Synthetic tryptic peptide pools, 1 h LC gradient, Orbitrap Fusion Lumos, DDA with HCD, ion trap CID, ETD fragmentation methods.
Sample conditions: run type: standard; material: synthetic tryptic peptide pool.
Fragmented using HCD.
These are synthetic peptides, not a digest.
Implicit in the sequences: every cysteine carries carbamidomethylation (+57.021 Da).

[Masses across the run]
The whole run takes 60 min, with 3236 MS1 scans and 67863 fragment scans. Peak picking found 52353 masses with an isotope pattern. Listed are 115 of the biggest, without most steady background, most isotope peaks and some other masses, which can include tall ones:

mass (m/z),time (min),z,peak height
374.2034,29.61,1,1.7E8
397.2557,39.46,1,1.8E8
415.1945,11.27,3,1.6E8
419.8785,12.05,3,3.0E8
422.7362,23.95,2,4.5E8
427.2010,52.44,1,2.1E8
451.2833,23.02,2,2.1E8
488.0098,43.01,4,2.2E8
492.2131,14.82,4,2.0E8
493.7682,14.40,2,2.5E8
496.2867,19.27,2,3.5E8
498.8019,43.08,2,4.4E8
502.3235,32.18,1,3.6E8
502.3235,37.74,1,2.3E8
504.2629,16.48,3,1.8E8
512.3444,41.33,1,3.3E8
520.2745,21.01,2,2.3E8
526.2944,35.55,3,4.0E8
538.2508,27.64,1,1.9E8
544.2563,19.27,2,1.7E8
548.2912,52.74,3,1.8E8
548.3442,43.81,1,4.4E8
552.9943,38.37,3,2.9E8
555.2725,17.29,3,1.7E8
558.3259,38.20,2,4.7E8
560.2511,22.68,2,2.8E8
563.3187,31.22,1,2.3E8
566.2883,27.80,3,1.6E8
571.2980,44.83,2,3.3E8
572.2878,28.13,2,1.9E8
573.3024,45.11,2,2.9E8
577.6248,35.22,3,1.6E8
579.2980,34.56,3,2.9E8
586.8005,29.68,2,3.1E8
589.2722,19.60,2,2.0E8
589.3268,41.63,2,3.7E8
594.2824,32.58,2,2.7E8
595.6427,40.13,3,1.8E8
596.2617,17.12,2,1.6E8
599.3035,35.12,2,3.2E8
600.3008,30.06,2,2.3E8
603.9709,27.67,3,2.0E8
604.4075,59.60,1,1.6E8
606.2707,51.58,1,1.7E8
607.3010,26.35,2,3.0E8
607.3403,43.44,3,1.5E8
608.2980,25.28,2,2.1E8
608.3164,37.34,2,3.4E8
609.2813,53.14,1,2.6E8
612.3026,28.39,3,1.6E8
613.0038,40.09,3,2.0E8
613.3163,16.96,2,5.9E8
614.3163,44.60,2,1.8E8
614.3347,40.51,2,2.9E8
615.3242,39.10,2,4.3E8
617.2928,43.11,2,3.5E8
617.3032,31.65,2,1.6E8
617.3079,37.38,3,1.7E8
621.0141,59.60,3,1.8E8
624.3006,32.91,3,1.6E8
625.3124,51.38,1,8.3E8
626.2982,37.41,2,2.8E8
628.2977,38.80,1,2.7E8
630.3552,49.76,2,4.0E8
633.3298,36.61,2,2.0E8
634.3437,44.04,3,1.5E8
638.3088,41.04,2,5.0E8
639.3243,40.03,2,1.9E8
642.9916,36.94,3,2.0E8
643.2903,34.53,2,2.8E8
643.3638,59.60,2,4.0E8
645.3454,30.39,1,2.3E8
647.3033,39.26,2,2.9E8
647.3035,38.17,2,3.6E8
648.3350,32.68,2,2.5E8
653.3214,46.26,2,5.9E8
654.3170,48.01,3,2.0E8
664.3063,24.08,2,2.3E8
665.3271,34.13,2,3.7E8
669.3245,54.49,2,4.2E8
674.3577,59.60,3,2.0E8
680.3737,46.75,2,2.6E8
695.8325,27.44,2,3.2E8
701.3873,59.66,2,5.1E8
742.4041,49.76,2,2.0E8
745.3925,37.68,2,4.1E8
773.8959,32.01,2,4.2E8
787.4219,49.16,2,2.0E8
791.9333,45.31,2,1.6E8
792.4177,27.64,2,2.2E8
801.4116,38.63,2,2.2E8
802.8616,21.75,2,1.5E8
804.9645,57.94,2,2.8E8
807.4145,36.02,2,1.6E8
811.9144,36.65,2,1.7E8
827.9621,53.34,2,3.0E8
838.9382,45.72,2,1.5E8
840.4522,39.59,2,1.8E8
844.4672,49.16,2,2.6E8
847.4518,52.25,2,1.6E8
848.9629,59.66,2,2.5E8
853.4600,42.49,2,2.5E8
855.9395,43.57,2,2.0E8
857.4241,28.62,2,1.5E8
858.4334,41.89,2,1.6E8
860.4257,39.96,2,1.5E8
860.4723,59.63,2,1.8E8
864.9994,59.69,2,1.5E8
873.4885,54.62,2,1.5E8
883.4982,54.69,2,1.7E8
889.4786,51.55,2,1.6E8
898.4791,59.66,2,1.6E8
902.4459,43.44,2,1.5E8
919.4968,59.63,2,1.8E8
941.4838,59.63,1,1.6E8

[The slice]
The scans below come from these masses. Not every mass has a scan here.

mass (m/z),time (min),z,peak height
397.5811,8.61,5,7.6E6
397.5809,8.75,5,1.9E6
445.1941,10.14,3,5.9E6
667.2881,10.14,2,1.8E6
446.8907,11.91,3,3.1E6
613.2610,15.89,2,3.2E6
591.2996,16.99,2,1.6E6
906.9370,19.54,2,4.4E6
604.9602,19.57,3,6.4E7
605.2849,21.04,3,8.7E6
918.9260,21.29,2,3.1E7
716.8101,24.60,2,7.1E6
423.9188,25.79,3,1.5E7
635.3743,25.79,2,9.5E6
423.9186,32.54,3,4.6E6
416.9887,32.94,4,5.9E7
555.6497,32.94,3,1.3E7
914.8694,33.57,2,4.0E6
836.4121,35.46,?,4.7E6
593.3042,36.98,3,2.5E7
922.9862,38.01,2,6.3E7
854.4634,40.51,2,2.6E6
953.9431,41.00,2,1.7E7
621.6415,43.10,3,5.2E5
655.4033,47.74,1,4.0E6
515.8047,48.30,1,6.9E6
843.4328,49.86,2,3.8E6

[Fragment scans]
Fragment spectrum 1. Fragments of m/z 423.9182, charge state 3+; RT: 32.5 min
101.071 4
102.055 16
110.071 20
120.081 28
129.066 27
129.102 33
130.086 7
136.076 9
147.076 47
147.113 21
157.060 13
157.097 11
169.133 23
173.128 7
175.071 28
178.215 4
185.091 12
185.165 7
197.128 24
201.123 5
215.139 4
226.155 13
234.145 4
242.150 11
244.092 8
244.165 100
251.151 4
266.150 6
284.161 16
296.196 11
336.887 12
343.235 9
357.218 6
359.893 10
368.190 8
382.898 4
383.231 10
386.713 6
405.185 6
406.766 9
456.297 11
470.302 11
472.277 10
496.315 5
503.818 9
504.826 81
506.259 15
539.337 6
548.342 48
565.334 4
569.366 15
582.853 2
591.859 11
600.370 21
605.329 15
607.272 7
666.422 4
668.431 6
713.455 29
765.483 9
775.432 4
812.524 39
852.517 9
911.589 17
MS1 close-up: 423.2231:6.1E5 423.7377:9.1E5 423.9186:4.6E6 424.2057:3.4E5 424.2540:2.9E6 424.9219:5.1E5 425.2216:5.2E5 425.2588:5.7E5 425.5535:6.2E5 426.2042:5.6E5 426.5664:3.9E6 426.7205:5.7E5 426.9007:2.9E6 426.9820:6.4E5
Peak assignments: 147.113 -> y1 +K, 244.165 -> y2 +P, 343.235 -> y3 +V, 472.277 -> y4 +E, 600.370 -> y5 +K, 713.455 -> y6 +L, 812.524 -> y7 +V, 406.766 -> y7^2, 911.589 -> y8 +V, 456.297 -> y8^2, 504.826 -> y9^2 +P, 336.887 -> y9^3, 548.342 -> y10^2 +S, 591.859 -> y11^2 +S, 175.071 -> b2 +SS, 129.102 -> y1-H2O, 130.086 -> y1-NH3, 226.155 -> y2-H2O, 496.315 -> y9-NH3^2, 539.337 -> y10-H2O^2, 582.853 -> y11-H2O^2, 157.060 -> b2-H2O, 244.092 -> b3-H2O, 147.076 -> a2, 157.097 -> internal-SP-CO, 169.133 -> internal-PV-CO, 185.091 -> internal-SP, 197.128 -> internal-PV, 266.150 -> internal-SPV-H2O, 284.161 -> internal-SPV, 296.196 -> internal-PVV, 357.218 -> internal-KEV, 383.231 -> internal-SPVV, 470.302 -> internal-VLKE, 666.422 -> internal-PVVLKE, 102.055 -> immonium E
Putative IDs:
1. SSSPVVLKEVPK, probability 99%

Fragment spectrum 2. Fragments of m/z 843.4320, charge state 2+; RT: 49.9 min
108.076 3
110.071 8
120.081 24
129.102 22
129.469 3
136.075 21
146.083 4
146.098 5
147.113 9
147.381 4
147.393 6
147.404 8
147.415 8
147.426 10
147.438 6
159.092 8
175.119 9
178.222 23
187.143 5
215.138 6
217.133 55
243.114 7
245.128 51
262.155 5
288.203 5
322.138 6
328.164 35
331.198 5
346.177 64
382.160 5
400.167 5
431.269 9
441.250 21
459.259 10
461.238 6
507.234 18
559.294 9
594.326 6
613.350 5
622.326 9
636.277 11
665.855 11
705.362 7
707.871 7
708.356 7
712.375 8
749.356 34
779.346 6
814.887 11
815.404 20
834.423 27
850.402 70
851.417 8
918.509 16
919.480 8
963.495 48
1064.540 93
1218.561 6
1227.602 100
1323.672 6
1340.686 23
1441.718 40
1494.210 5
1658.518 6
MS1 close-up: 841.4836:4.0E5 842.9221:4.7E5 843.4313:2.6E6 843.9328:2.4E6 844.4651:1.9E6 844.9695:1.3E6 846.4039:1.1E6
Peak assignments: 175.119 -> y1 +R, 507.234 -> y4 +ACT, 636.277 -> y5 +E, 749.356 -> y6 +L, 850.402 -> y7 +T, 963.495 -> y8 +L, 1064.540 -> y9 +T, 1227.602 -> y10 +Y, 1340.686 -> y11 +L, 245.128 -> b2 +PF, 346.177 -> b3 +T, 459.259 -> b4 +L, 622.326 -> b5 +Y, 1323.672 -> y11-NH3, 328.164 -> b3-H2O, 441.250 -> b4-H2O, 705.362 -> b6-H2O, 217.133 -> a2, 431.269 -> a4, 594.326 -> a5, 834.423 -> p-H2O^2, 187.143 -> internal-TL-CO, 215.138 -> internal-TL, 120.081 -> immonium F, 136.075 -> immonium Y, 851.417 -> y7 isotope
Putative IDs:
1. PFTLYTLTLEACTR, probability 99%

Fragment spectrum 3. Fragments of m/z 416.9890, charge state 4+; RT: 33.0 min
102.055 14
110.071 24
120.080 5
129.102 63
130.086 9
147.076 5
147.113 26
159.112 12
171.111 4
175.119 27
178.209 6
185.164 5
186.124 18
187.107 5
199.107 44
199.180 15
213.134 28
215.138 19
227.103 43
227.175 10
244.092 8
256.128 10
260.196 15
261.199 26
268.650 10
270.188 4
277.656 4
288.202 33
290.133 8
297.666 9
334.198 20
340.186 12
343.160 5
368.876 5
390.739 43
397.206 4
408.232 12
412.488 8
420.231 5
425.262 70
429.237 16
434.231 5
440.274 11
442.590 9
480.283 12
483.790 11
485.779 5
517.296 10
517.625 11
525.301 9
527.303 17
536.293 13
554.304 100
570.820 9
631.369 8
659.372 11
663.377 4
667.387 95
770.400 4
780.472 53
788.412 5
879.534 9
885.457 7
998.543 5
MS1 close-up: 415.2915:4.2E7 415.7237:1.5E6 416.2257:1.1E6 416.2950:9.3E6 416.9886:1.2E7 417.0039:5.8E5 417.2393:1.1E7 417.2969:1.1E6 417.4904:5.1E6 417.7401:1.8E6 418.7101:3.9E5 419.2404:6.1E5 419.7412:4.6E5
Peak assignments: 175.119 -> y1 +R, 288.202 -> y2 +L, 425.262 -> y3 +H, 213.134 -> y3^2, 554.304 -> y4 +E, 277.656 -> y4^2, 667.387 -> y5 +L, 334.198 -> y5^2, 780.472 -> y6 +L, 390.739 -> y6^2, 879.534 -> y7 +V, 440.274 -> y7^2, 483.790 -> y8^2 +S, 527.303 -> y9^2 +S, 570.820 -> y10^2 +S, 663.377 -> y12^2 +GK, 442.590 -> y12^3, 480.283 -> y13^3 +L, 227.103 -> b2 +PE, 340.186 -> b3 +L, 397.206 -> b4 +G, 525.301 -> b5 +K, 885.457 -> b9, 998.543 -> b10 +L, 270.188 -> y2-H2O, 408.232 -> y3-NH3, 536.293 -> y4-H2O, 268.650 -> y4-H2O^2, 297.666 -> b6-H2O^2, 434.231 -> b9-H2O^2, 199.107 -> a2, 412.488 -> p-H2O^4, 159.112 -> internal-SV-CO, 171.111 -> internal-LG, 186.124 -> internal-GK, 187.107 -> internal-SV, 199.180 -> internal-LL-CO, 227.175 -> internal-LL, 102.055 -> immonium E, 110.071 -> immonium H
Putative IDs:
1. PELGKSSSVLLEHLR, probability 99%

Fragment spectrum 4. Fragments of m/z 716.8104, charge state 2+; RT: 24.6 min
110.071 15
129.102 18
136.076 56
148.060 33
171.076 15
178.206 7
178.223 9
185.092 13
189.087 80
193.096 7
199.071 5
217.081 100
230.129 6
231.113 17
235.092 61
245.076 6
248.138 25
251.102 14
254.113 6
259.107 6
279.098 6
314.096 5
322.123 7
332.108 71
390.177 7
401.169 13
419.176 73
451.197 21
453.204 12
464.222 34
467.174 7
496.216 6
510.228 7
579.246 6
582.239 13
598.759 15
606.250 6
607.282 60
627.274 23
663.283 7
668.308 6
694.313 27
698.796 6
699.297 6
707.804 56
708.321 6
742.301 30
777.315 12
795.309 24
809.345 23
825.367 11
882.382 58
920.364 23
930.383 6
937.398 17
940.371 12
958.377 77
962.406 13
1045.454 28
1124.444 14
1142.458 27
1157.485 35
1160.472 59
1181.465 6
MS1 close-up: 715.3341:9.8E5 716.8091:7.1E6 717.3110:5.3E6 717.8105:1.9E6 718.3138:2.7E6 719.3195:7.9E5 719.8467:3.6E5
Peak assignments: 453.204 -> y4, 510.228 -> y5 +G, 607.282 -> y6 +P, 694.313 -> y7 +S, 809.345 -> y8 +D, 937.398 -> y9 +Q, 1157.485 -> y11 +GY, 579.246 -> y11^2, 496.216 -> b4, 920.364 -> y9-NH3, 259.107 -> b2-NH3, 962.406 -> b9-H2O, 598.759 -> b11-H2O^2, 663.283 -> b12-H2O^2, 248.138 -> a2, 707.804 -> p-H2O^2, 110.071 -> immonium H, 136.076 -> immonium Y
Putative IDs:
1. QFGYQDSPGPHEA, probability 99%

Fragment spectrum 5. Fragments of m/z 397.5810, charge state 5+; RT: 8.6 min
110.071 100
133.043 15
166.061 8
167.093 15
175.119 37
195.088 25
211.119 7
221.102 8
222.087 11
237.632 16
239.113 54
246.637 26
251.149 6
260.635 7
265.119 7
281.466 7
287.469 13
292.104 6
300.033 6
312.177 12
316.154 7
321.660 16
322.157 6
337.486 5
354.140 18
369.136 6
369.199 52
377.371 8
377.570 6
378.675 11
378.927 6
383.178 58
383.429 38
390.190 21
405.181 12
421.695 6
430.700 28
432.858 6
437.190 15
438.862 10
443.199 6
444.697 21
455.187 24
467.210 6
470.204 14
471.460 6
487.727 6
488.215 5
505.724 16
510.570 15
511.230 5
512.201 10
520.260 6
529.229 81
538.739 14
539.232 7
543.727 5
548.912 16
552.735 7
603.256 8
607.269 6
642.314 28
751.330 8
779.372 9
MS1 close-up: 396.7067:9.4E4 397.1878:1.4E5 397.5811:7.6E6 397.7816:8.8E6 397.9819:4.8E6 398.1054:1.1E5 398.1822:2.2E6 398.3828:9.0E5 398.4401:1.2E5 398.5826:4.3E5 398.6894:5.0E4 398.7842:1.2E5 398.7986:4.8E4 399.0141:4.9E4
Peak assignments: 175.119 -> y1 +R, 312.177 -> y2 +H, 369.199 -> y3 +G, 529.229 -> y4 +C, 265.119 -> y4^2, 642.314 -> y5 +L, 321.660 -> y5^2, 779.372 -> y6 +H, 390.190 -> y6^2, 470.204 -> y7^2 +C, 505.724 -> y8^2 +A, 337.486 -> y8^3, 510.570 -> y12^3, 548.912 -> y13^3 +D, 377.371 -> y15^5 +HT, 239.113 -> b2 +TH, 455.187 -> b4 +TD, 487.727 -> b8^2, 603.256 -> b10^2 +AC, 539.232 -> b13^3 +HLC, 512.201 -> y4-NH3, 221.102 -> b2-H2O, 211.119 -> a2, 167.093 -> internal-GH-CO, 195.088 -> internal-GH, 251.149 -> internal-HL, 354.140 -> internal-HTD, 369.136 -> internal-HAC, 520.260 -> internal-ERPH, 110.071 -> immonium H, 133.043 -> immonium C(cam), 322.157 -> y5^2 isotope, 377.570 -> y15^5 isotope
Putative IDs:
1. THTDERPHACHLCGHR, probability 99%

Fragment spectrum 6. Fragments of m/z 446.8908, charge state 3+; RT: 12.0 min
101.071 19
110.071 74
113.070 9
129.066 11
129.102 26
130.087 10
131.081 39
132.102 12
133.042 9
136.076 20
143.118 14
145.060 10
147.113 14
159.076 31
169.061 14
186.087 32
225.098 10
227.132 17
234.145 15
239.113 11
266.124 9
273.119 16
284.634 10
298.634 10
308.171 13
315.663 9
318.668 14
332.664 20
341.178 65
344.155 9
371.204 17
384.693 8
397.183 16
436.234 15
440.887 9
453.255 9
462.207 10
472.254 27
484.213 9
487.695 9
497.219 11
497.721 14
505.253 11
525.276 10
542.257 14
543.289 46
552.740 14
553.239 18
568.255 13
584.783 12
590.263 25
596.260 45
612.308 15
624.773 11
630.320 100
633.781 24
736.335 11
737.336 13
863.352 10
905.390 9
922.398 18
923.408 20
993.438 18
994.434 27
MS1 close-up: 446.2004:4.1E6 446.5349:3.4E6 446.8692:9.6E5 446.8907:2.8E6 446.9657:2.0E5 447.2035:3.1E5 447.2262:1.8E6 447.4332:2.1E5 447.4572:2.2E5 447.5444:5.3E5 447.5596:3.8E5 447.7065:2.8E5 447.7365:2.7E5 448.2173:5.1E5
Peak assignments: 147.113 -> y1 +K, 234.145 -> y2 +S, 371.204 -> y3 +H, 472.254 -> y4 +T, 543.289 -> y5 +A, 630.320 -> y6 +S, 315.663 -> y6^2, 584.783 -> y10^2, 308.171 -> b3 +GLH, 436.234 -> b4 +Q, 596.260 -> b5 +C, 298.634 -> b5^2, 129.102 -> y1-H2O, 130.087 -> y1-NH3, 525.276 -> y5-H2O, 612.308 -> y6-H2O, 143.118 -> a2, 440.887 -> p-H2O^3, 397.183 -> internal-SATH, 101.071 -> immonium Q, 110.071 -> immonium H, 133.042 -> immonium C(cam)
Putative IDs:
1. GLHQCLSATHSK, probability 99%

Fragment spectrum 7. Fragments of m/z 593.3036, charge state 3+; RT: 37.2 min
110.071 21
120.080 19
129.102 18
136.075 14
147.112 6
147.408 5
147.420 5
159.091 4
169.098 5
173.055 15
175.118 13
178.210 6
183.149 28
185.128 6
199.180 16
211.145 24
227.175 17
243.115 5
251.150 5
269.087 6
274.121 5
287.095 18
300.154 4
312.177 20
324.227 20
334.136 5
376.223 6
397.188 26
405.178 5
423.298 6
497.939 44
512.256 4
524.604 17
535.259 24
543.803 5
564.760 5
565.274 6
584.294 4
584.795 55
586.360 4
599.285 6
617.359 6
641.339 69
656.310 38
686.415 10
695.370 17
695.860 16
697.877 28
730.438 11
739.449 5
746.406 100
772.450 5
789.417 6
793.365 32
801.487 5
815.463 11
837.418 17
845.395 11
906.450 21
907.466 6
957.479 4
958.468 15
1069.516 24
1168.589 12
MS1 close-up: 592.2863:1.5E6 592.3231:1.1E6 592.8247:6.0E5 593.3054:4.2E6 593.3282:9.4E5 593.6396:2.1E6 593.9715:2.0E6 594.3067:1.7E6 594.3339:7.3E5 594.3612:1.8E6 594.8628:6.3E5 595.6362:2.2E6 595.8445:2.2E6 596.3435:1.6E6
Peak assignments: 175.118 -> y1 +R, 312.177 -> y2 +H, 512.256 -> y4 +AE, 599.285 -> y5 +S, 656.310 -> y6 +G, 793.365 -> y7 +H, 397.188 -> y7^2, 906.450 -> y8 +L, 1069.516 -> y9 +Y, 535.259 -> y9^2, 1168.589 -> y10 +V, 584.795 -> y10^2, 641.339 -> y11^2 +I, 697.877 -> y12^2 +I, 746.406 -> y13^2 +P, 497.939 -> y13^3, 173.055 -> b2 +DG, 287.095 -> b3 +N, 269.087 -> b3-H2O, 183.149 -> internal-PI-CO, 199.180 -> internal-II-CO, 211.145 -> internal-PI, 227.175 -> internal-II, 251.150 -> internal-LH, 324.227 -> internal-PII, 376.223 -> internal-IVY, 423.298 -> internal-PIIV, 586.360 -> internal-PIIVY, 110.071 -> immonium H, 136.075 -> immonium Y, 907.466 -> y8 isotope
Putative IDs:
1. DGNPIIVYLHGSAEHR, probability 99%

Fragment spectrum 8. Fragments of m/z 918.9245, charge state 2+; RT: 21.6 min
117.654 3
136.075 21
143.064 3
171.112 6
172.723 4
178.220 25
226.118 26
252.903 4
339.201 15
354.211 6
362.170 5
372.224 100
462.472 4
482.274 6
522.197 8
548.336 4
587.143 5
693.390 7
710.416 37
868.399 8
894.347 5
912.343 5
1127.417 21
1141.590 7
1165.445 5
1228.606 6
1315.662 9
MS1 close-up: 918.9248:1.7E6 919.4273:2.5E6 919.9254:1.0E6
Peak assignments: 372.224 -> y3 +PQK, 710.416 -> y6 +PLQ, 1141.590 -> y10, 1228.606 -> y11 +S, 1315.662 -> y12 +S, 868.399 -> y15^2 +PYC, 362.170 -> b3 +TPY, 522.197 -> b4 +C, 912.343 -> b8, 1127.417 -> b10 +SQ, 354.211 -> y3-H2O, 482.274 -> y4-H2O, 693.390 -> y6-NH3, 894.347 -> b8-H2O, 171.112 -> a2, 226.118 -> internal-QP, 339.201 -> internal-QPL, 136.075 -> immonium Y
Putative IDs:
1. TPYCSSSESQPLQPQK, probability 99%

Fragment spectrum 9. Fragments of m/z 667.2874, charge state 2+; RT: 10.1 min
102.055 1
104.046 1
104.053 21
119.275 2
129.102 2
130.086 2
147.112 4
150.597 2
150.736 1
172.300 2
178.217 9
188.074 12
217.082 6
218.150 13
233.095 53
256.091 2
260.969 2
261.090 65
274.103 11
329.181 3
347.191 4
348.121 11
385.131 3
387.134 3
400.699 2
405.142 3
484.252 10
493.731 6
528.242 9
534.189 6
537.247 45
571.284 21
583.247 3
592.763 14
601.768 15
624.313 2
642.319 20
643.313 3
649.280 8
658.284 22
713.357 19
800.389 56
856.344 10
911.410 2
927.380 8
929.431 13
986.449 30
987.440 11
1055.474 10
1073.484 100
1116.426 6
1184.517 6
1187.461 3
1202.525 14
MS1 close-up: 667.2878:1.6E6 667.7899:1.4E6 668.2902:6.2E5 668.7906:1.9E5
Peak assignments: 147.112 -> y1 +K, 218.150 -> y2 +A, 347.191 -> y3 +E, 484.252 -> y4 +H, 571.284 -> y5 +S, 642.319 -> y6 +A, 713.357 -> y7 +A, 800.389 -> y8 +S, 400.699 -> y8^2, 929.431 -> y9 +E, 986.449 -> y10 +G, 493.731 -> y10^2, 1073.484 -> y11 +S, 537.247 -> y11^2, 1202.525 -> y12 +E, 601.768 -> y12^2, 261.090 -> b2 +ME, 348.121 -> b3 +S, 405.142 -> b4 +G, 534.189 -> b5 +E, 1116.426 -> b11, 1187.461 -> b12 +A, 129.102 -> y1-H2O, 130.086 -> y1-NH3, 329.181 -> y3-H2O, 624.313 -> y6-H2O, 911.410 -> y9-H2O, 1055.474 -> y11-H2O, 528.242 -> y11-H2O^2, 1184.517 -> y12-H2O, 592.763 -> y12-H2O^2, 387.134 -> b4-H2O, 233.095 -> a2, 658.284 -> p-H2O^2, 217.082 -> internal-ES, 256.091 -> internal-ESG-H2O, 274.103 -> internal-ESG, 102.055 -> immonium E, 104.053 -> immonium M, 643.313 -> y6 isotope, 987.440 -> y10 isotope
Putative IDs:
1. MESGESAASHEAK, probability 99%

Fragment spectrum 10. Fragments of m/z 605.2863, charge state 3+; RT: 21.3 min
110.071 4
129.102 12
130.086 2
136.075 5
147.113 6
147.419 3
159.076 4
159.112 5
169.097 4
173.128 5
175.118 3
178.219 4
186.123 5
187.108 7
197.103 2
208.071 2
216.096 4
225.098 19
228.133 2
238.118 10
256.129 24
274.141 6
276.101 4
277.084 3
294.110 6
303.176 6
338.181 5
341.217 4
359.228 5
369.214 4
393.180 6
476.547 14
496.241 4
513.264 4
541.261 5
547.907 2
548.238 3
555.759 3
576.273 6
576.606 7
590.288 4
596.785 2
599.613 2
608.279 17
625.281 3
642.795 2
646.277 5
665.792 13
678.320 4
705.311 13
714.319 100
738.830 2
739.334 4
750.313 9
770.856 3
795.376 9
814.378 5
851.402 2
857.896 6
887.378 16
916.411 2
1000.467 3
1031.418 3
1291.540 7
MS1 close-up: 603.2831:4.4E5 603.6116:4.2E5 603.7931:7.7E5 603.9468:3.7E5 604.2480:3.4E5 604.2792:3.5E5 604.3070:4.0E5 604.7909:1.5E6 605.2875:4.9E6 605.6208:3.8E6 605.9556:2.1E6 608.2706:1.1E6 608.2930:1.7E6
Peak assignments: 175.118 -> y1 +R, 303.176 -> y2 +Q, 590.288 -> y5 +SAE, 750.313 -> y6 +C, 887.378 -> y7 +H, 1000.467 -> y8 +I, 608.279 -> y10^2 +SQ, 665.792 -> y11^2 +N[Deamidated], 714.319 -> y12^2 +P, 770.856 -> y13^2 +L, 857.896 -> y15^2 +SS, 187.108 -> b2 +VS, 274.141 -> b3 +S, 555.759 -> y9-H2O^2, 705.311 -> y12-H2O^2, 169.097 -> b2-H2O, 256.129 -> b3-H2O, 369.214 -> b4-H2O, 159.112 -> a2, 599.613 -> p-NH3^3, 159.076 -> internal-SA, 216.096 -> internal-SQ, 541.261 -> internal-PN[Deamidated]SQI, 678.320 -> internal-PN[Deamidated]SQIH, 110.071 -> immonium H
Putative IDs:
1. VSSLPN[Deamidated]SQIHCSAEQR, probability 95%

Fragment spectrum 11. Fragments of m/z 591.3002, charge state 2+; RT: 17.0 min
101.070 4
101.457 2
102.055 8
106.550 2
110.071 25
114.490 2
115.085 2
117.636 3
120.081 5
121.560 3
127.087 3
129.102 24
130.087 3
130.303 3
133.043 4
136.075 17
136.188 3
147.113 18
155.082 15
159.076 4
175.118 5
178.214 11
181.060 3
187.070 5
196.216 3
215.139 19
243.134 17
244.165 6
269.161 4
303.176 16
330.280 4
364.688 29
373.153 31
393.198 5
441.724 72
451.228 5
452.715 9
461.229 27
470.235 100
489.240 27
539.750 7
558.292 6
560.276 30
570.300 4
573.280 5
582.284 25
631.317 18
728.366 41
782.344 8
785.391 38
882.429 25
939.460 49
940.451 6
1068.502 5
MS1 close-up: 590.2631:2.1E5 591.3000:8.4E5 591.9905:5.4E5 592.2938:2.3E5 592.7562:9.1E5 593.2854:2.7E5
Peak assignments: 175.118 -> y1 +R, 303.176 -> y2 +Q, 489.240 -> y4 +GE, 560.276 -> y5 +A, 631.317 -> y6 +A, 728.366 -> y7 +P, 364.688 -> y7^2, 785.391 -> y8 +G, 393.198 -> y8^2, 441.724 -> y9^2 +P, 939.460 -> y10 +G, 470.235 -> y10^2, 1068.502 -> y11 +E, 243.134 -> b2 +LE, 461.229 -> y10-H2O^2, 215.139 -> a2, 127.087 -> internal-GP-CO, 155.082 -> internal-GP, 159.076 -> internal-EG-CO, 187.070 -> internal-EG, 451.228 -> internal-PGPAAG, 101.070 -> immonium Q, 102.055 -> immonium E, 940.451 -> y10 isotope
Putative IDs:
1. LEGPGPAAGEQR, probability 99%

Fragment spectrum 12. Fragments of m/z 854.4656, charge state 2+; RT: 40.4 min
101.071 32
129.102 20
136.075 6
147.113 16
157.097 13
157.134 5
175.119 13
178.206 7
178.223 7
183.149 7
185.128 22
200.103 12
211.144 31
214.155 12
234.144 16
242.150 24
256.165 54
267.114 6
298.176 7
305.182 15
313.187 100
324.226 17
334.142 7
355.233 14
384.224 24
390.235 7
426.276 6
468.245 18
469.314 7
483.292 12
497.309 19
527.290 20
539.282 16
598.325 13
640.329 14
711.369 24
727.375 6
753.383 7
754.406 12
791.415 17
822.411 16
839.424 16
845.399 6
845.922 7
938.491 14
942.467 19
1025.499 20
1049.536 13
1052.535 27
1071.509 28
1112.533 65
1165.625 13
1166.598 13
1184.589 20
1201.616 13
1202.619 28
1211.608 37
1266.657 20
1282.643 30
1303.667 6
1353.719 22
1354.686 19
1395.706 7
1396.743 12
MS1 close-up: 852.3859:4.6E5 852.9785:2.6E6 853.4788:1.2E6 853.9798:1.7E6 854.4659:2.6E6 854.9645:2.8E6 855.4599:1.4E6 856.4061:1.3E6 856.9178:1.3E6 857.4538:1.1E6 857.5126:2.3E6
Peak assignments: 147.113 -> y1 +K, 390.235 -> y4 +TAA, 938.491 -> y9, 1052.535 -> y10 +N, 1165.625 -> y11 +I, 1266.657 -> y12 +T, 157.097 -> b2 +GV, 256.165 -> b3 +V, 355.233 -> b4 +V, 1201.616 -> b12-H2O, 129.102 -> a2
Putative IDs:
1. GVVVSTINFSTNVTAAK, probability 99%
Further peaks fit a co-eluting peptide: IAQLAVSWQATAYASK (2+, m/z 854.46): 185.128 -> b2, 234.144 -> y2, 305.182 -> y3, 313.187 -> b3, 426.276 -> b4, 468.245 -> y4, 497.309 -> b5, 539.282 -> y5, 640.329 -> y6, 711.369 -> y7, 839.424 -> y8, 1025.499 -> y9, 1112.533 -> y10, 1211.608 -> y11, 1282.643 -> y12, 1395.706 -> y13

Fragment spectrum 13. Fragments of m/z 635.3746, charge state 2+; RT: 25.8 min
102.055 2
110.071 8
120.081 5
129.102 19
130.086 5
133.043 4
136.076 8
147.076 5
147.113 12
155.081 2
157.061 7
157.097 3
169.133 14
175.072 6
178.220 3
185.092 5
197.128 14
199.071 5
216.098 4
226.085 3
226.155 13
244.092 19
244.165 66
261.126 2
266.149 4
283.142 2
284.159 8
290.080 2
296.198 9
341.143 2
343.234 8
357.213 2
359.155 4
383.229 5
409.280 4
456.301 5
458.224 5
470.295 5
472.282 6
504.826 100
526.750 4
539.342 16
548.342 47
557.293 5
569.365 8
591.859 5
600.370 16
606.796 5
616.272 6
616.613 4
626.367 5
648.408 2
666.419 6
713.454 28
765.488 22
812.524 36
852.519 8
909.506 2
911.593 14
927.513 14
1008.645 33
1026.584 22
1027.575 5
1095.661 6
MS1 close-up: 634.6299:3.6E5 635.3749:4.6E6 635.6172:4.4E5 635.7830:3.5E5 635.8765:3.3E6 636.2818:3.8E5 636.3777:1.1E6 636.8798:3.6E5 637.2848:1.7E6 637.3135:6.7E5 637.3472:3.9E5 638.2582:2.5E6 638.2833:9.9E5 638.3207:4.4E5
The same neutral mass as scan 1, at another charge, but 7 min earlier. Shared peaks include that scan's y5, y6, y7, y8, y8^2, y9^2, y10^2 and y11^2.
Peak assignments: 147.113 -> y1 +K, 244.165 -> y2 +P, 343.234 -> y3 +V, 600.370 -> y5 +KE, 713.454 -> y6 +L, 812.524 -> y7 +V, 911.593 -> y8 +V, 456.301 -> y8^2, 1008.645 -> y9 +P, 504.826 -> y9^2, 548.342 -> y10^2 +S, 591.859 -> y11^2 +S, 175.072 -> b2 +SS, 359.155 -> b4 +SP, 458.224 -> b5 +V, 557.293 -> b6 +V, 927.513 -> b9 +LKE, 1026.584 -> b10 +V, 129.102 -> y1-H2O, 130.086 -> y1-NH3, 226.155 -> y2-H2O, 539.342 -> y10-H2O^2, 157.061 -> b2-H2O, 244.092 -> b3-H2O, 341.143 -> b4-H2O, 909.506 -> b9-H2O, 147.076 -> a2, 626.367 -> p-H2O^2, 157.097 -> internal-SP-CO, 169.133 -> internal-PV-CO, 185.092 -> internal-SP, 197.128 -> internal-PV, 266.149 -> internal-SPV-H2O, 284.159 -> internal-SPV, 296.198 -> internal-PVV, 357.213 -> internal-KEV, 383.229 -> internal-SPVV, 409.280 -> internal-PVVL, 470.295 -> internal-VLKE, 666.419 -> internal-PVVLKE, 102.055 -> immonium E, 1027.575 -> b10 isotope
Putative IDs:
1. SSSPVVLKEVPK, probability 99%

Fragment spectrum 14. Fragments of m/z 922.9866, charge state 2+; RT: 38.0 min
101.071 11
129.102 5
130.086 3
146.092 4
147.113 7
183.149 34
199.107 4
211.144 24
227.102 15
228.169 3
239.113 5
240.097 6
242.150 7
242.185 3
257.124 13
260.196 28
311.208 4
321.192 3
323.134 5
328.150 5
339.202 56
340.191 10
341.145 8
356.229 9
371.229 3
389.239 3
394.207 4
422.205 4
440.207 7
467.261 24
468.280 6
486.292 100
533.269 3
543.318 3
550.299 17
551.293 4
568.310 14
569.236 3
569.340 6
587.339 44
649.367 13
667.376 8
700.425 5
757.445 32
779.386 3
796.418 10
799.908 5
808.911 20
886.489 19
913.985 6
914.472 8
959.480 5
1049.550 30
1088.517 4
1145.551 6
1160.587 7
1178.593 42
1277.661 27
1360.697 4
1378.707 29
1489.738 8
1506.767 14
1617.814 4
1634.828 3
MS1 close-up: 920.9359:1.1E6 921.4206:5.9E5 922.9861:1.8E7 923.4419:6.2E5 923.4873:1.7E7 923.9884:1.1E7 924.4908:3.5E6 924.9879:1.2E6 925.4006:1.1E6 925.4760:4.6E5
Peak assignments: 147.113 -> y1 +K, 260.196 -> y2 +L, 389.239 -> y3 +E, 486.292 -> y4 +P, 587.339 -> y5 +T, 700.425 -> y6 +I, 757.445 -> y7 +G, 886.489 -> y8 +E, 1049.550 -> y9 +Y, 1178.593 -> y10 +E, 1277.661 -> y11 +V, 1378.707 -> y12 +T, 1506.767 -> y13 +Q, 1634.828 -> y14 +Q, 211.144 -> b2 +PL, 339.202 -> b3 +Q, 467.261 -> b4 +Q, 568.310 -> b5 +T, 667.376 -> b6 +V, 796.418 -> b7 +E, 959.480 -> b8 +Y, 1088.517 -> b9 +E, 1145.551 -> b10 +G, 129.102 -> y1-H2O, 130.086 -> y1-NH3, 242.185 -> y2-H2O, 371.229 -> y3-H2O, 468.280 -> y4-H2O, 1160.587 -> y10-H2O, 1360.697 -> y12-H2O, 1489.738 -> y13-NH3, 808.911 -> y14-H2O^2, 321.192 -> b3-H2O, 550.299 -> b5-H2O, 649.367 -> b6-H2O, 779.386 -> b7-NH3, 183.149 -> a2, 311.208 -> a3, 913.985 -> p-H2O^2, 914.472 -> p-NH3^2, 199.107 -> internal-TP, 227.102 -> internal-PE, 242.150 -> internal-LQ, 257.124 -> internal-QQ, 328.150 -> internal-TPE, 340.191 -> internal-PEL, 101.071 -> immonium Q, 551.293 -> b5-H2O isotope
Putative IDs:
1. PLQQTVEYEGITPELK, probability 99%

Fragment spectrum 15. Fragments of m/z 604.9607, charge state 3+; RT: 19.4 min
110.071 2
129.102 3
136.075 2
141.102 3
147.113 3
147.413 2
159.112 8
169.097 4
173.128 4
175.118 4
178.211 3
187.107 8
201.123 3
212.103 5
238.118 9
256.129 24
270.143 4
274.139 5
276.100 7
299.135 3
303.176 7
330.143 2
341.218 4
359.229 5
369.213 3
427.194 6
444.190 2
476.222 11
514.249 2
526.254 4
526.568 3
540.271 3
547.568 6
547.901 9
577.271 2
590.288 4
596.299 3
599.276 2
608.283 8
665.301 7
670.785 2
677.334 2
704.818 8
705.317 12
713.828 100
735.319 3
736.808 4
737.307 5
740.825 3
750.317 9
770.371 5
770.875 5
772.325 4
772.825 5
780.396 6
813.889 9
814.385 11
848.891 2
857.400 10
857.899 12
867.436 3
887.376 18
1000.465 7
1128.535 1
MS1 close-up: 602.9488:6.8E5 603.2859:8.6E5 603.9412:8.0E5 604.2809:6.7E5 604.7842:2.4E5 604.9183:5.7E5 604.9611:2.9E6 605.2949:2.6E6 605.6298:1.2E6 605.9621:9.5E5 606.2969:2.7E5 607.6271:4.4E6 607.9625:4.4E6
Compared with scan 10, the neutral mass is about 0.98 Da lighter. The peaks in common include that scan's b3, y1, y2, y5, y6, y7, y8 and y10^2. Moved by the same mass, divided by the ion's charge: scan 10's y11^2 to 665.301, y12^2 to 713.828, y13^2 to 770.371, y15^2 to 857.400.
Peak assignments: 175.118 -> y1 +R, 303.176 -> y2 +Q, 590.288 -> y5 +SAE, 750.317 -> y6 +C, 887.376 -> y7 +H, 444.190 -> y7^2, 1000.465 -> y8 +I, 1128.535 -> y9 +Q, 608.283 -> y10^2 +S, 665.301 -> y11^2 +N, 713.828 -> y12^2 +P, 770.371 -> y13^2 +L, 813.889 -> y14^2 +S, 857.400 -> y15^2 +S, 187.107 -> b2 +VS, 274.139 -> b3 +S, 704.818 -> y12-H2O^2, 705.317 -> y12-NH3^2, 848.891 -> y15-NH3^2, 169.097 -> b2-H2O, 256.129 -> b3-H2O, 369.213 -> b4-H2O, 159.112 -> a2, 599.276 -> p-NH3^3, 173.128 -> internal-SL-CO, 201.123 -> internal-SL, 212.103 -> internal-PN, 299.135 -> internal-PNS, 330.143 -> internal-NSQ, 427.194 -> internal-PNSQ, 540.271 -> internal-PNSQI, 677.334 -> internal-PNSQIH, 110.071 -> immonium H, 770.875 -> y13^2 isotope, 814.385 -> y14^2 isotope, 857.899 -> y15^2 isotope
Putative IDs:
1. VSSLPNSQIHCSAEQR, probability 99%

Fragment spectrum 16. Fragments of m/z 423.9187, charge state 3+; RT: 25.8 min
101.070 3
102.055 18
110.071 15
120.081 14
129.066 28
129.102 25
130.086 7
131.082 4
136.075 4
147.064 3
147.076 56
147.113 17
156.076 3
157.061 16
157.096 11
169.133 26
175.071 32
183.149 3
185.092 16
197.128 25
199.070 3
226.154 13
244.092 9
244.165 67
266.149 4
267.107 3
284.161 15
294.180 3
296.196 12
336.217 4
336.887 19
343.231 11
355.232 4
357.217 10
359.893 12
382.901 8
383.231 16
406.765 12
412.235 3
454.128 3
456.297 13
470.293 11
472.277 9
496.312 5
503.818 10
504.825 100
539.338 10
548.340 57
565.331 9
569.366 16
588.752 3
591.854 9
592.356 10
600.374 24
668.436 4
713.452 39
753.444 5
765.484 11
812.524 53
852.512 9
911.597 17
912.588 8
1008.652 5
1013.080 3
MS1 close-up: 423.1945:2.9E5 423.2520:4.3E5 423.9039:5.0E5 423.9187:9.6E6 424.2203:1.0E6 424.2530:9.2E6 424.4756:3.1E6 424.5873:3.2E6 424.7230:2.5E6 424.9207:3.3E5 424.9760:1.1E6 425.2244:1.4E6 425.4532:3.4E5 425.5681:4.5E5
Same neutral mass as scan 13, at another charge and at about the same time. Recurring here: scan 13's y6, y7, y8, y8^2, y9, y9^2, y10^2 and y11^2.
Peak assignments: 147.113 -> y1 +K, 244.165 -> y2 +P, 343.231 -> y3 +V, 472.277 -> y4 +E, 600.374 -> y5 +K, 713.452 -> y6 +L, 812.524 -> y7 +V, 406.765 -> y7^2, 911.597 -> y8 +V, 456.297 -> y8^2, 1008.652 -> y9 +P, 504.825 -> y9^2, 336.887 -> y9^3, 548.340 -> y10^2 +S, 591.854 -> y11^2 +S, 175.071 -> b2 +SS, 129.102 -> y1-H2O, 130.086 -> y1-NH3, 226.154 -> y2-H2O, 496.312 -> y9-NH3^2, 539.338 -> y10-H2O^2, 157.061 -> b2-H2O, 244.092 -> b3-H2O, 147.076 -> a2, 157.096 -> internal-SP-CO, 169.133 -> internal-PV-CO, 185.092 -> internal-SP, 197.128 -> internal-PV, 266.149 -> internal-SPV-H2O, 284.161 -> internal-SPV, 296.196 -> internal-PVV, 357.217 -> internal-KEV, 383.231 -> internal-SPVV, 470.293 -> internal-VLKE, 102.055 -> immonium E, 592.356 -> y11^2 isotope, 912.588 -> y8 isotope
Putative IDs:
1. SSSPVVLKEVPK, probability 99%

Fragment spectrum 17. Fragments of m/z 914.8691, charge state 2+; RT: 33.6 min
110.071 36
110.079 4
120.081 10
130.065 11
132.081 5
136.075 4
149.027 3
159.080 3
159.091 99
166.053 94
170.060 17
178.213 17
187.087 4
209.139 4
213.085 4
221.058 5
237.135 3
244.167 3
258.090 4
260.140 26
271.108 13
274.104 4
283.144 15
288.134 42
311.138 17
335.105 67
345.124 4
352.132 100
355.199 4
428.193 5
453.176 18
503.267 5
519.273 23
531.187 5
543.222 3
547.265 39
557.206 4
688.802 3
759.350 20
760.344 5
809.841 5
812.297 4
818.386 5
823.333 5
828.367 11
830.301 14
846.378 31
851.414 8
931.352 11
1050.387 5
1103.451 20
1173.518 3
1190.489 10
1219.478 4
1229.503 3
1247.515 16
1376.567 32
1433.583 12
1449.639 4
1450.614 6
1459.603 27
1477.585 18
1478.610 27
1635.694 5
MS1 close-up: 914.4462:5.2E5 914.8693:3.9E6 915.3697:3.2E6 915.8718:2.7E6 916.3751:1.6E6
Peak assignments: 166.053 -> y1 +M[Oxidation], 352.132 -> y2 +W, 453.176 -> y3 +T, 311.138 -> b2 +FY, 547.265 -> b4 +VH, 759.350 -> b6 +PD, 846.378 -> b7 +S, 1103.451 -> b9 +PC, 1190.489 -> b10 +S, 1247.515 -> b11 +G, 1376.567 -> b12 +E, 1477.585 -> b13 +T, 288.134 -> y2-CH4SO, 828.367 -> b7-H2O, 543.222 -> b9-H2O^2, 1229.503 -> b11-H2O, 1459.603 -> b13-H2O, 823.333 -> b14-H2O^2, 283.144 -> a2, 519.273 -> a4, 818.386 -> a7, 209.139 -> internal-VH-CO, 213.085 -> internal-PD, 237.135 -> internal-VH, 258.090 -> internal-PC, 274.104 -> internal-SGE, 345.124 -> internal-SPC, 531.187 -> internal-PCSGE, 557.206 -> internal-PDSPC, 110.071 -> immonium H, 120.081 -> immonium F, 136.075 -> immonium Y, 159.091 -> immonium W, 760.344 -> b6 isotope, 1478.610 -> b13 isotope
Putative IDs:
1. FYVHPDSPCSGETWM[Oxidation], probability 99%

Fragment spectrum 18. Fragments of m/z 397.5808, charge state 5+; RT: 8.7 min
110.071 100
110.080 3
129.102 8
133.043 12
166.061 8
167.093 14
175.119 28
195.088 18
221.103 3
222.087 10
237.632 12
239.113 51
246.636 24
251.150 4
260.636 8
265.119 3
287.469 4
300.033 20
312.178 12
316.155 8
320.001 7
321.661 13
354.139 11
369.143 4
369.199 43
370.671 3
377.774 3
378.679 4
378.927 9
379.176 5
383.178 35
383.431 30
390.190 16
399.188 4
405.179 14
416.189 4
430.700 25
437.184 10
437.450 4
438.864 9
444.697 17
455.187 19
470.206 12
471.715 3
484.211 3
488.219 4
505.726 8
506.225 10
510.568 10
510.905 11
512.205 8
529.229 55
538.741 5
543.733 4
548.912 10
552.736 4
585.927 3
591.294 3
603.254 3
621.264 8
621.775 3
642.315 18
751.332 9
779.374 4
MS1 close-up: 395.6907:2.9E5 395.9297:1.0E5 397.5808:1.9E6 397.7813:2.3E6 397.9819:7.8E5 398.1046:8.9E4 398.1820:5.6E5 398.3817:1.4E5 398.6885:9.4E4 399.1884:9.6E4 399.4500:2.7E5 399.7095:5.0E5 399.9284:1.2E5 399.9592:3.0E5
Same precursor as scan 5 and at about the same time. Shared peaks include that scan's y5, y5^2, y6, y6^2, y7^2, y8^2, y12^3 and y13^3.
Peak assignments: 175.119 -> y1 +R, 312.178 -> y2 +H, 369.199 -> y3 +G, 529.229 -> y4 +C, 265.119 -> y4^2, 642.315 -> y5 +L, 321.661 -> y5^2, 779.374 -> y6 +H, 390.190 -> y6^2, 470.206 -> y7^2 +C, 505.726 -> y8^2 +A, 510.568 -> y12^3, 548.912 -> y13^3 +D, 239.113 -> b2 +TH, 455.187 -> b4 +TD, 370.671 -> b6^2 +ER, 603.254 -> b10^2, 512.205 -> y4-NH3, 221.103 -> b2-H2O, 167.093 -> internal-GH-CO, 195.088 -> internal-GH, 251.150 -> internal-HL, 354.139 -> internal-HTD, 110.071 -> immonium H, 133.043 -> immonium C(cam), 506.225 -> y8^2 isotope, 510.905 -> y12^3 isotope
Putative IDs:
1. THTDERPHACHLCGHR, probability 99%

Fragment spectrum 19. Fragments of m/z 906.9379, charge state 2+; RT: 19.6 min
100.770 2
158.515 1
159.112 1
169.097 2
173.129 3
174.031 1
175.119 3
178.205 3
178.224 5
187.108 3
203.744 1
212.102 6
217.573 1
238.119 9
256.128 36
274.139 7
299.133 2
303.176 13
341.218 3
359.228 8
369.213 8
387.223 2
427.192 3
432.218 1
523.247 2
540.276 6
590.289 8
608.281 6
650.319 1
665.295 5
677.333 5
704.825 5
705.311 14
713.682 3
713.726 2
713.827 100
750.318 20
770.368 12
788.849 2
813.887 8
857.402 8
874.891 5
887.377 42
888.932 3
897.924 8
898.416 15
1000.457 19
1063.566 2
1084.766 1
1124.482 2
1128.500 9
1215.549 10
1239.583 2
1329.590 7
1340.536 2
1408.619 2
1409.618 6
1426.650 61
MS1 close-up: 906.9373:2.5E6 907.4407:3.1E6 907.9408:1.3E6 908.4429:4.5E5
The same neutral mass as scan 15, at another charge and at about the same time. Shared peaks include scan 15's y7, y8, y10^2, y11^2, y12^2, y13^2, y14^2 and y15^2.
Peak assignments: 175.119 -> y1 +R, 303.176 -> y2 +Q, 432.218 -> y3 +E, 590.289 -> y5 +SA, 750.318 -> y6 +C, 887.377 -> y7 +H, 1000.457 -> y8 +I, 1215.549 -> y10 +SQ, 608.281 -> y10^2, 1329.590 -> y11 +N, 665.295 -> y11^2, 1426.650 -> y12 +P, 713.827 -> y12^2, 770.368 -> y13^2 +L, 813.887 -> y14^2 +S, 857.402 -> y15^2 +S, 187.108 -> b2 +VS, 274.139 -> b3 +S, 387.223 -> b4 +L, 1063.566 -> b10, 1408.619 -> y12-H2O, 1409.618 -> y12-NH3, 704.825 -> y12-H2O^2, 705.311 -> y12-NH3^2, 169.097 -> b2-H2O, 256.128 -> b3-H2O, 369.213 -> b4-H2O, 159.112 -> a2, 359.228 -> a4, 897.924 -> p-H2O^2, 898.416 -> p-NH3^2, 212.102 -> internal-PN, 299.133 -> internal-PNS, 427.192 -> internal-PNSQ, 540.276 -> internal-PNSQI, 677.333 -> internal-PNSQIH
Putative IDs:
1. VSSLPNSQIHCSAEQR, probability 99%

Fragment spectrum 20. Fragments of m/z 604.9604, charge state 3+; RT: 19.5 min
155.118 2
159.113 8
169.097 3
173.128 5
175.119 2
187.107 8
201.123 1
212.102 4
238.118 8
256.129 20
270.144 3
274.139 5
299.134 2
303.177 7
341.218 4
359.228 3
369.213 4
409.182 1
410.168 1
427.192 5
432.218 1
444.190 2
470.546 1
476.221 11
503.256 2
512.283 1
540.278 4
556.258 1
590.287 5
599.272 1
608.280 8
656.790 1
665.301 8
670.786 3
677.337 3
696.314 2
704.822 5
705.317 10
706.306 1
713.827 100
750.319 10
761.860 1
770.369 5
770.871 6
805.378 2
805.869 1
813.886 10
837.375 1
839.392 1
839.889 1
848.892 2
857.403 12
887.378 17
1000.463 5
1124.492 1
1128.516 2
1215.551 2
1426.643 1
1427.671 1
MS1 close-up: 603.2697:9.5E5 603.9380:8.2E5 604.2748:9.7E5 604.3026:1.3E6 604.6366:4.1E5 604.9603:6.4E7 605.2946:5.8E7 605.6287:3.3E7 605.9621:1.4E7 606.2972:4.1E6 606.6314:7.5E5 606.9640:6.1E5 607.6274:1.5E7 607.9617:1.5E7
The same precursor as scan 15 and at about the same time. The peaks in common include that scan's y8, y9, y10^2, y11^2, y12^2, y13^2, y14^2 and y15^2.
Peak assignments: 175.119 -> y1 +R, 303.177 -> y2 +Q, 432.218 -> y3 +E, 503.256 -> y4 +A, 590.287 -> y5 +S, 750.319 -> y6 +C, 887.378 -> y7 +H, 444.190 -> y7^2, 1000.463 -> y8 +I, 1128.516 -> y9 +Q, 1215.551 -> y10 +S, 608.280 -> y10^2, 665.301 -> y11^2 +N, 1426.643 -> y12 +P, 713.827 -> y12^2, 770.369 -> y13^2 +L, 813.886 -> y14^2 +S, 857.403 -> y15^2 +S, 187.107 -> b2 +VS, 274.139 -> b3 +S, 656.790 -> y11-NH3^2, 704.822 -> y12-H2O^2, 705.317 -> y12-NH3^2, 761.860 -> y13-NH3^2, 805.378 -> y14-NH3^2, 848.892 -> y15-NH3^2, 169.097 -> b2-H2O, 256.129 -> b3-H2O, 369.213 -> b4-H2O, 159.113 -> a2, 173.128 -> internal-SL-CO, 201.123 -> internal-SL, 212.102 -> internal-PN, 299.134 -> internal-PNS, 427.192 -> internal-PNSQ, 540.278 -> internal-PNSQI, 677.337 -> internal-PNSQIH, 770.871 -> y13^2 isotope, 805.869 -> y14-NH3^2 isotope
Putative IDs:
1. VSSLPNSQIHCSAEQR, probability 99%

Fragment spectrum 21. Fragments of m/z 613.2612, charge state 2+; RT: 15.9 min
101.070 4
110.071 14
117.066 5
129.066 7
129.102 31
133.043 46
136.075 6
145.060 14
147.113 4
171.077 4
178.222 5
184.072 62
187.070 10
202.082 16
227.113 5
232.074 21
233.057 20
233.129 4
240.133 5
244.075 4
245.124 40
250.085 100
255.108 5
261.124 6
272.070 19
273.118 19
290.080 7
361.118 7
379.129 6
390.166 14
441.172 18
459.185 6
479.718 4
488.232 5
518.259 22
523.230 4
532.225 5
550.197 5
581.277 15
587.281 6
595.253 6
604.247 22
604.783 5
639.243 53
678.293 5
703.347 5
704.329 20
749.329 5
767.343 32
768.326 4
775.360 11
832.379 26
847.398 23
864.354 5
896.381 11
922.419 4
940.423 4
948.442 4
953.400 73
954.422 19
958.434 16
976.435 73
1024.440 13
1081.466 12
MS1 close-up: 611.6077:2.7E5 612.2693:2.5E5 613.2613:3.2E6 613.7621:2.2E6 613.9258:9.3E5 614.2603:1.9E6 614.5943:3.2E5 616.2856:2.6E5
Peak assignments: 250.085 -> y2 +CA, 379.129 -> y3 +E, 639.243 -> y5 +PY, 767.343 -> y6 +K, 896.381 -> y7 +E, 953.400 -> y8 +G, 1024.440 -> y9 +A, 1081.466 -> y10 +G, 145.060 -> b2 +GS, 202.082 -> b3 +G, 273.118 -> b4 +A, 459.185 -> b6 +GE, 587.281 -> b7 +K, 847.398 -> b9 +PY, 976.435 -> b10 +E, 232.074 -> y2-H2O, 361.118 -> y3-H2O, 749.329 -> y6-H2O, 532.225 -> y10-H2O^2, 184.072 -> b3-H2O, 255.108 -> b4-H2O, 441.172 -> b6-H2O, 958.434 -> b10-H2O, 479.718 -> b10-H2O^2, 117.066 -> a2, 245.124 -> a4, 948.442 -> a10, 604.247 -> p-H2O^2, 101.070 -> internal-GA-CO, 129.066 -> internal-GA, 187.070 -> internal-GE, 233.129 -> internal-PY-CO, 261.124 -> internal-PY, 272.070 -> internal-EC-H2O, 290.080 -> internal-EC, 390.166 -> internal-PYE, 518.259 -> internal-EKPY, 550.197 -> internal-PYEC, 133.043 -> immonium C(cam), 136.075 -> immonium Y
Putative IDs:
1. GSGAGEKPYECA, probability 99%

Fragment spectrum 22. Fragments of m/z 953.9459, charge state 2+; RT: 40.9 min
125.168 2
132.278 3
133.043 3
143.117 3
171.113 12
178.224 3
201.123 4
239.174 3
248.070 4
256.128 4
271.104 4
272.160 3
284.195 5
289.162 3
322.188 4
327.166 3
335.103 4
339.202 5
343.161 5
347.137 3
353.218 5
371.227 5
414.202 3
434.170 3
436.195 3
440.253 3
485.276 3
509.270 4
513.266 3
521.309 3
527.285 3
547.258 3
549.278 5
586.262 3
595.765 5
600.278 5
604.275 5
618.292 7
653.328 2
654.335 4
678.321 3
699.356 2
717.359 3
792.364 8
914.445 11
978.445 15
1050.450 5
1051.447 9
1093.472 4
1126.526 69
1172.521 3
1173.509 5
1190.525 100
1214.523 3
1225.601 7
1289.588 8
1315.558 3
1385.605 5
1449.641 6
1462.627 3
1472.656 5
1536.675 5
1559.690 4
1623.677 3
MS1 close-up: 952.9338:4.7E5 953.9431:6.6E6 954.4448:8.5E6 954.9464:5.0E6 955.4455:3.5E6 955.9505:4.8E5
Peak assignments: 289.162 -> y2 +NR, 436.195 -> y3 +M[Oxidation], 549.278 -> y4 +L, 678.321 -> y5 +E, 792.364 -> y6 +N, 978.445 -> y7 +W, 1093.472 -> y8 +D, 1190.525 -> y9 +P, 595.765 -> y9^2, 1289.588 -> y10 +V, 1449.641 -> y11 +C, 1536.675 -> y12 +S, 1623.677 -> y13 +S, 171.113 -> b2 +VA, 284.195 -> b3 +L, 371.227 -> b4 +S, 618.292 -> b6 +SC, 717.359 -> b7 +V, 485.276 -> y4-CH4SO, 914.445 -> y7-CH4SO, 1126.526 -> y9-CH4SO, 1172.521 -> y9-H2O, 1173.509 -> y9-NH3, 1225.601 -> y10-CH4SO, 1472.656 -> y12-CH4SO, 1559.690 -> y13-CH4SO, 353.218 -> b4-H2O, 440.253 -> b5-H2O, 600.278 -> b6-H2O, 699.356 -> b7-H2O, 143.117 -> a2, 201.123 -> internal-LS, 248.070 -> internal-SC, 272.160 -> internal-ALS, 335.103 -> internal-SSC, 347.137 -> internal-SCV, 434.170 -> internal-SSCV, 133.043 -> immonium C(cam)
Putative IDs:
1. VALSSCVPDWNELM[Oxidation]NR, probability 99%

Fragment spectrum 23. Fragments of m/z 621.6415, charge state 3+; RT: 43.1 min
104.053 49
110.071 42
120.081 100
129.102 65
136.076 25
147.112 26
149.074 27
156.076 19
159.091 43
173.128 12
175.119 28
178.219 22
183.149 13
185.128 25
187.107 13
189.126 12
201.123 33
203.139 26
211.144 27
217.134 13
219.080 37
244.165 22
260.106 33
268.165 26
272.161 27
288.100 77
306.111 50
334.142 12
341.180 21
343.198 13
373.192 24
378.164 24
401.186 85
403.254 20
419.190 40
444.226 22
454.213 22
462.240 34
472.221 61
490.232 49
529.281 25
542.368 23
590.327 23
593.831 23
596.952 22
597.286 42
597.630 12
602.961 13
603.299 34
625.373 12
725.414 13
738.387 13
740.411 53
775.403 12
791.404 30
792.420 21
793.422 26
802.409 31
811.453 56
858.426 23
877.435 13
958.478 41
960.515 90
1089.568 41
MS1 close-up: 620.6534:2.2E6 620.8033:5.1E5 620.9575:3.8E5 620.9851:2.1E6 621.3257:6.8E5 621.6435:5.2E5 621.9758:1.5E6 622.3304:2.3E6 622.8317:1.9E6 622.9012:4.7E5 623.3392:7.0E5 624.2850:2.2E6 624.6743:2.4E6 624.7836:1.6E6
Peak assignments: no ion series assigned
Putative IDs: no reliable match

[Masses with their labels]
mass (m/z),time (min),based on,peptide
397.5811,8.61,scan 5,THTDERPHACHLCGHR
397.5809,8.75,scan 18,THTDERPHACHLCGHR
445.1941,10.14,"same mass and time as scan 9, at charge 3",MESGESAASHEAK
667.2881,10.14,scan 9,MESGESAASHEAK
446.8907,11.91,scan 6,GLHQCLSATHSK
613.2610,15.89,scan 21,GSGAGEKPYECA
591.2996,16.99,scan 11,LEGPGPAAGEQR
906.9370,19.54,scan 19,VSSLPNSQIHCSAEQR
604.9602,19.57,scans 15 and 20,VSSLPNSQIHCSAEQR
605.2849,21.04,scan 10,VSSLPN[Deamidated]SQIHCSAEQR
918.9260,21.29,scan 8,TPYCSSSESQPLQPQK
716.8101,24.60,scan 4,QFGYQDSPGPHEA
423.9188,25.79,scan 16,SSSPVVLKEVPK
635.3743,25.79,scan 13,SSSPVVLKEVPK
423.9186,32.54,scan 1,SSSPVVLKEVPK
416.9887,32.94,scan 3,PELGKSSSVLLEHLR
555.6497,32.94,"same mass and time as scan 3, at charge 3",PELGKSSSVLLEHLR
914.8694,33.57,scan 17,FYVHPDSPCSGETWM[Oxidation]
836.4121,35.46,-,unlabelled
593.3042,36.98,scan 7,DGNPIIVYLHGSAEHR
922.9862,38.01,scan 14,PLQQTVEYEGITPELK
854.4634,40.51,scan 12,GVVVSTINFSTNVTAAK
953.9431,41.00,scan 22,VALSSCVPDWNELM[Oxidation]NR
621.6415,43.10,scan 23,unlabelled
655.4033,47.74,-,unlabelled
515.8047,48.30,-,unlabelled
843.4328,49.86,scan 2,PFTLYTLTLEACTR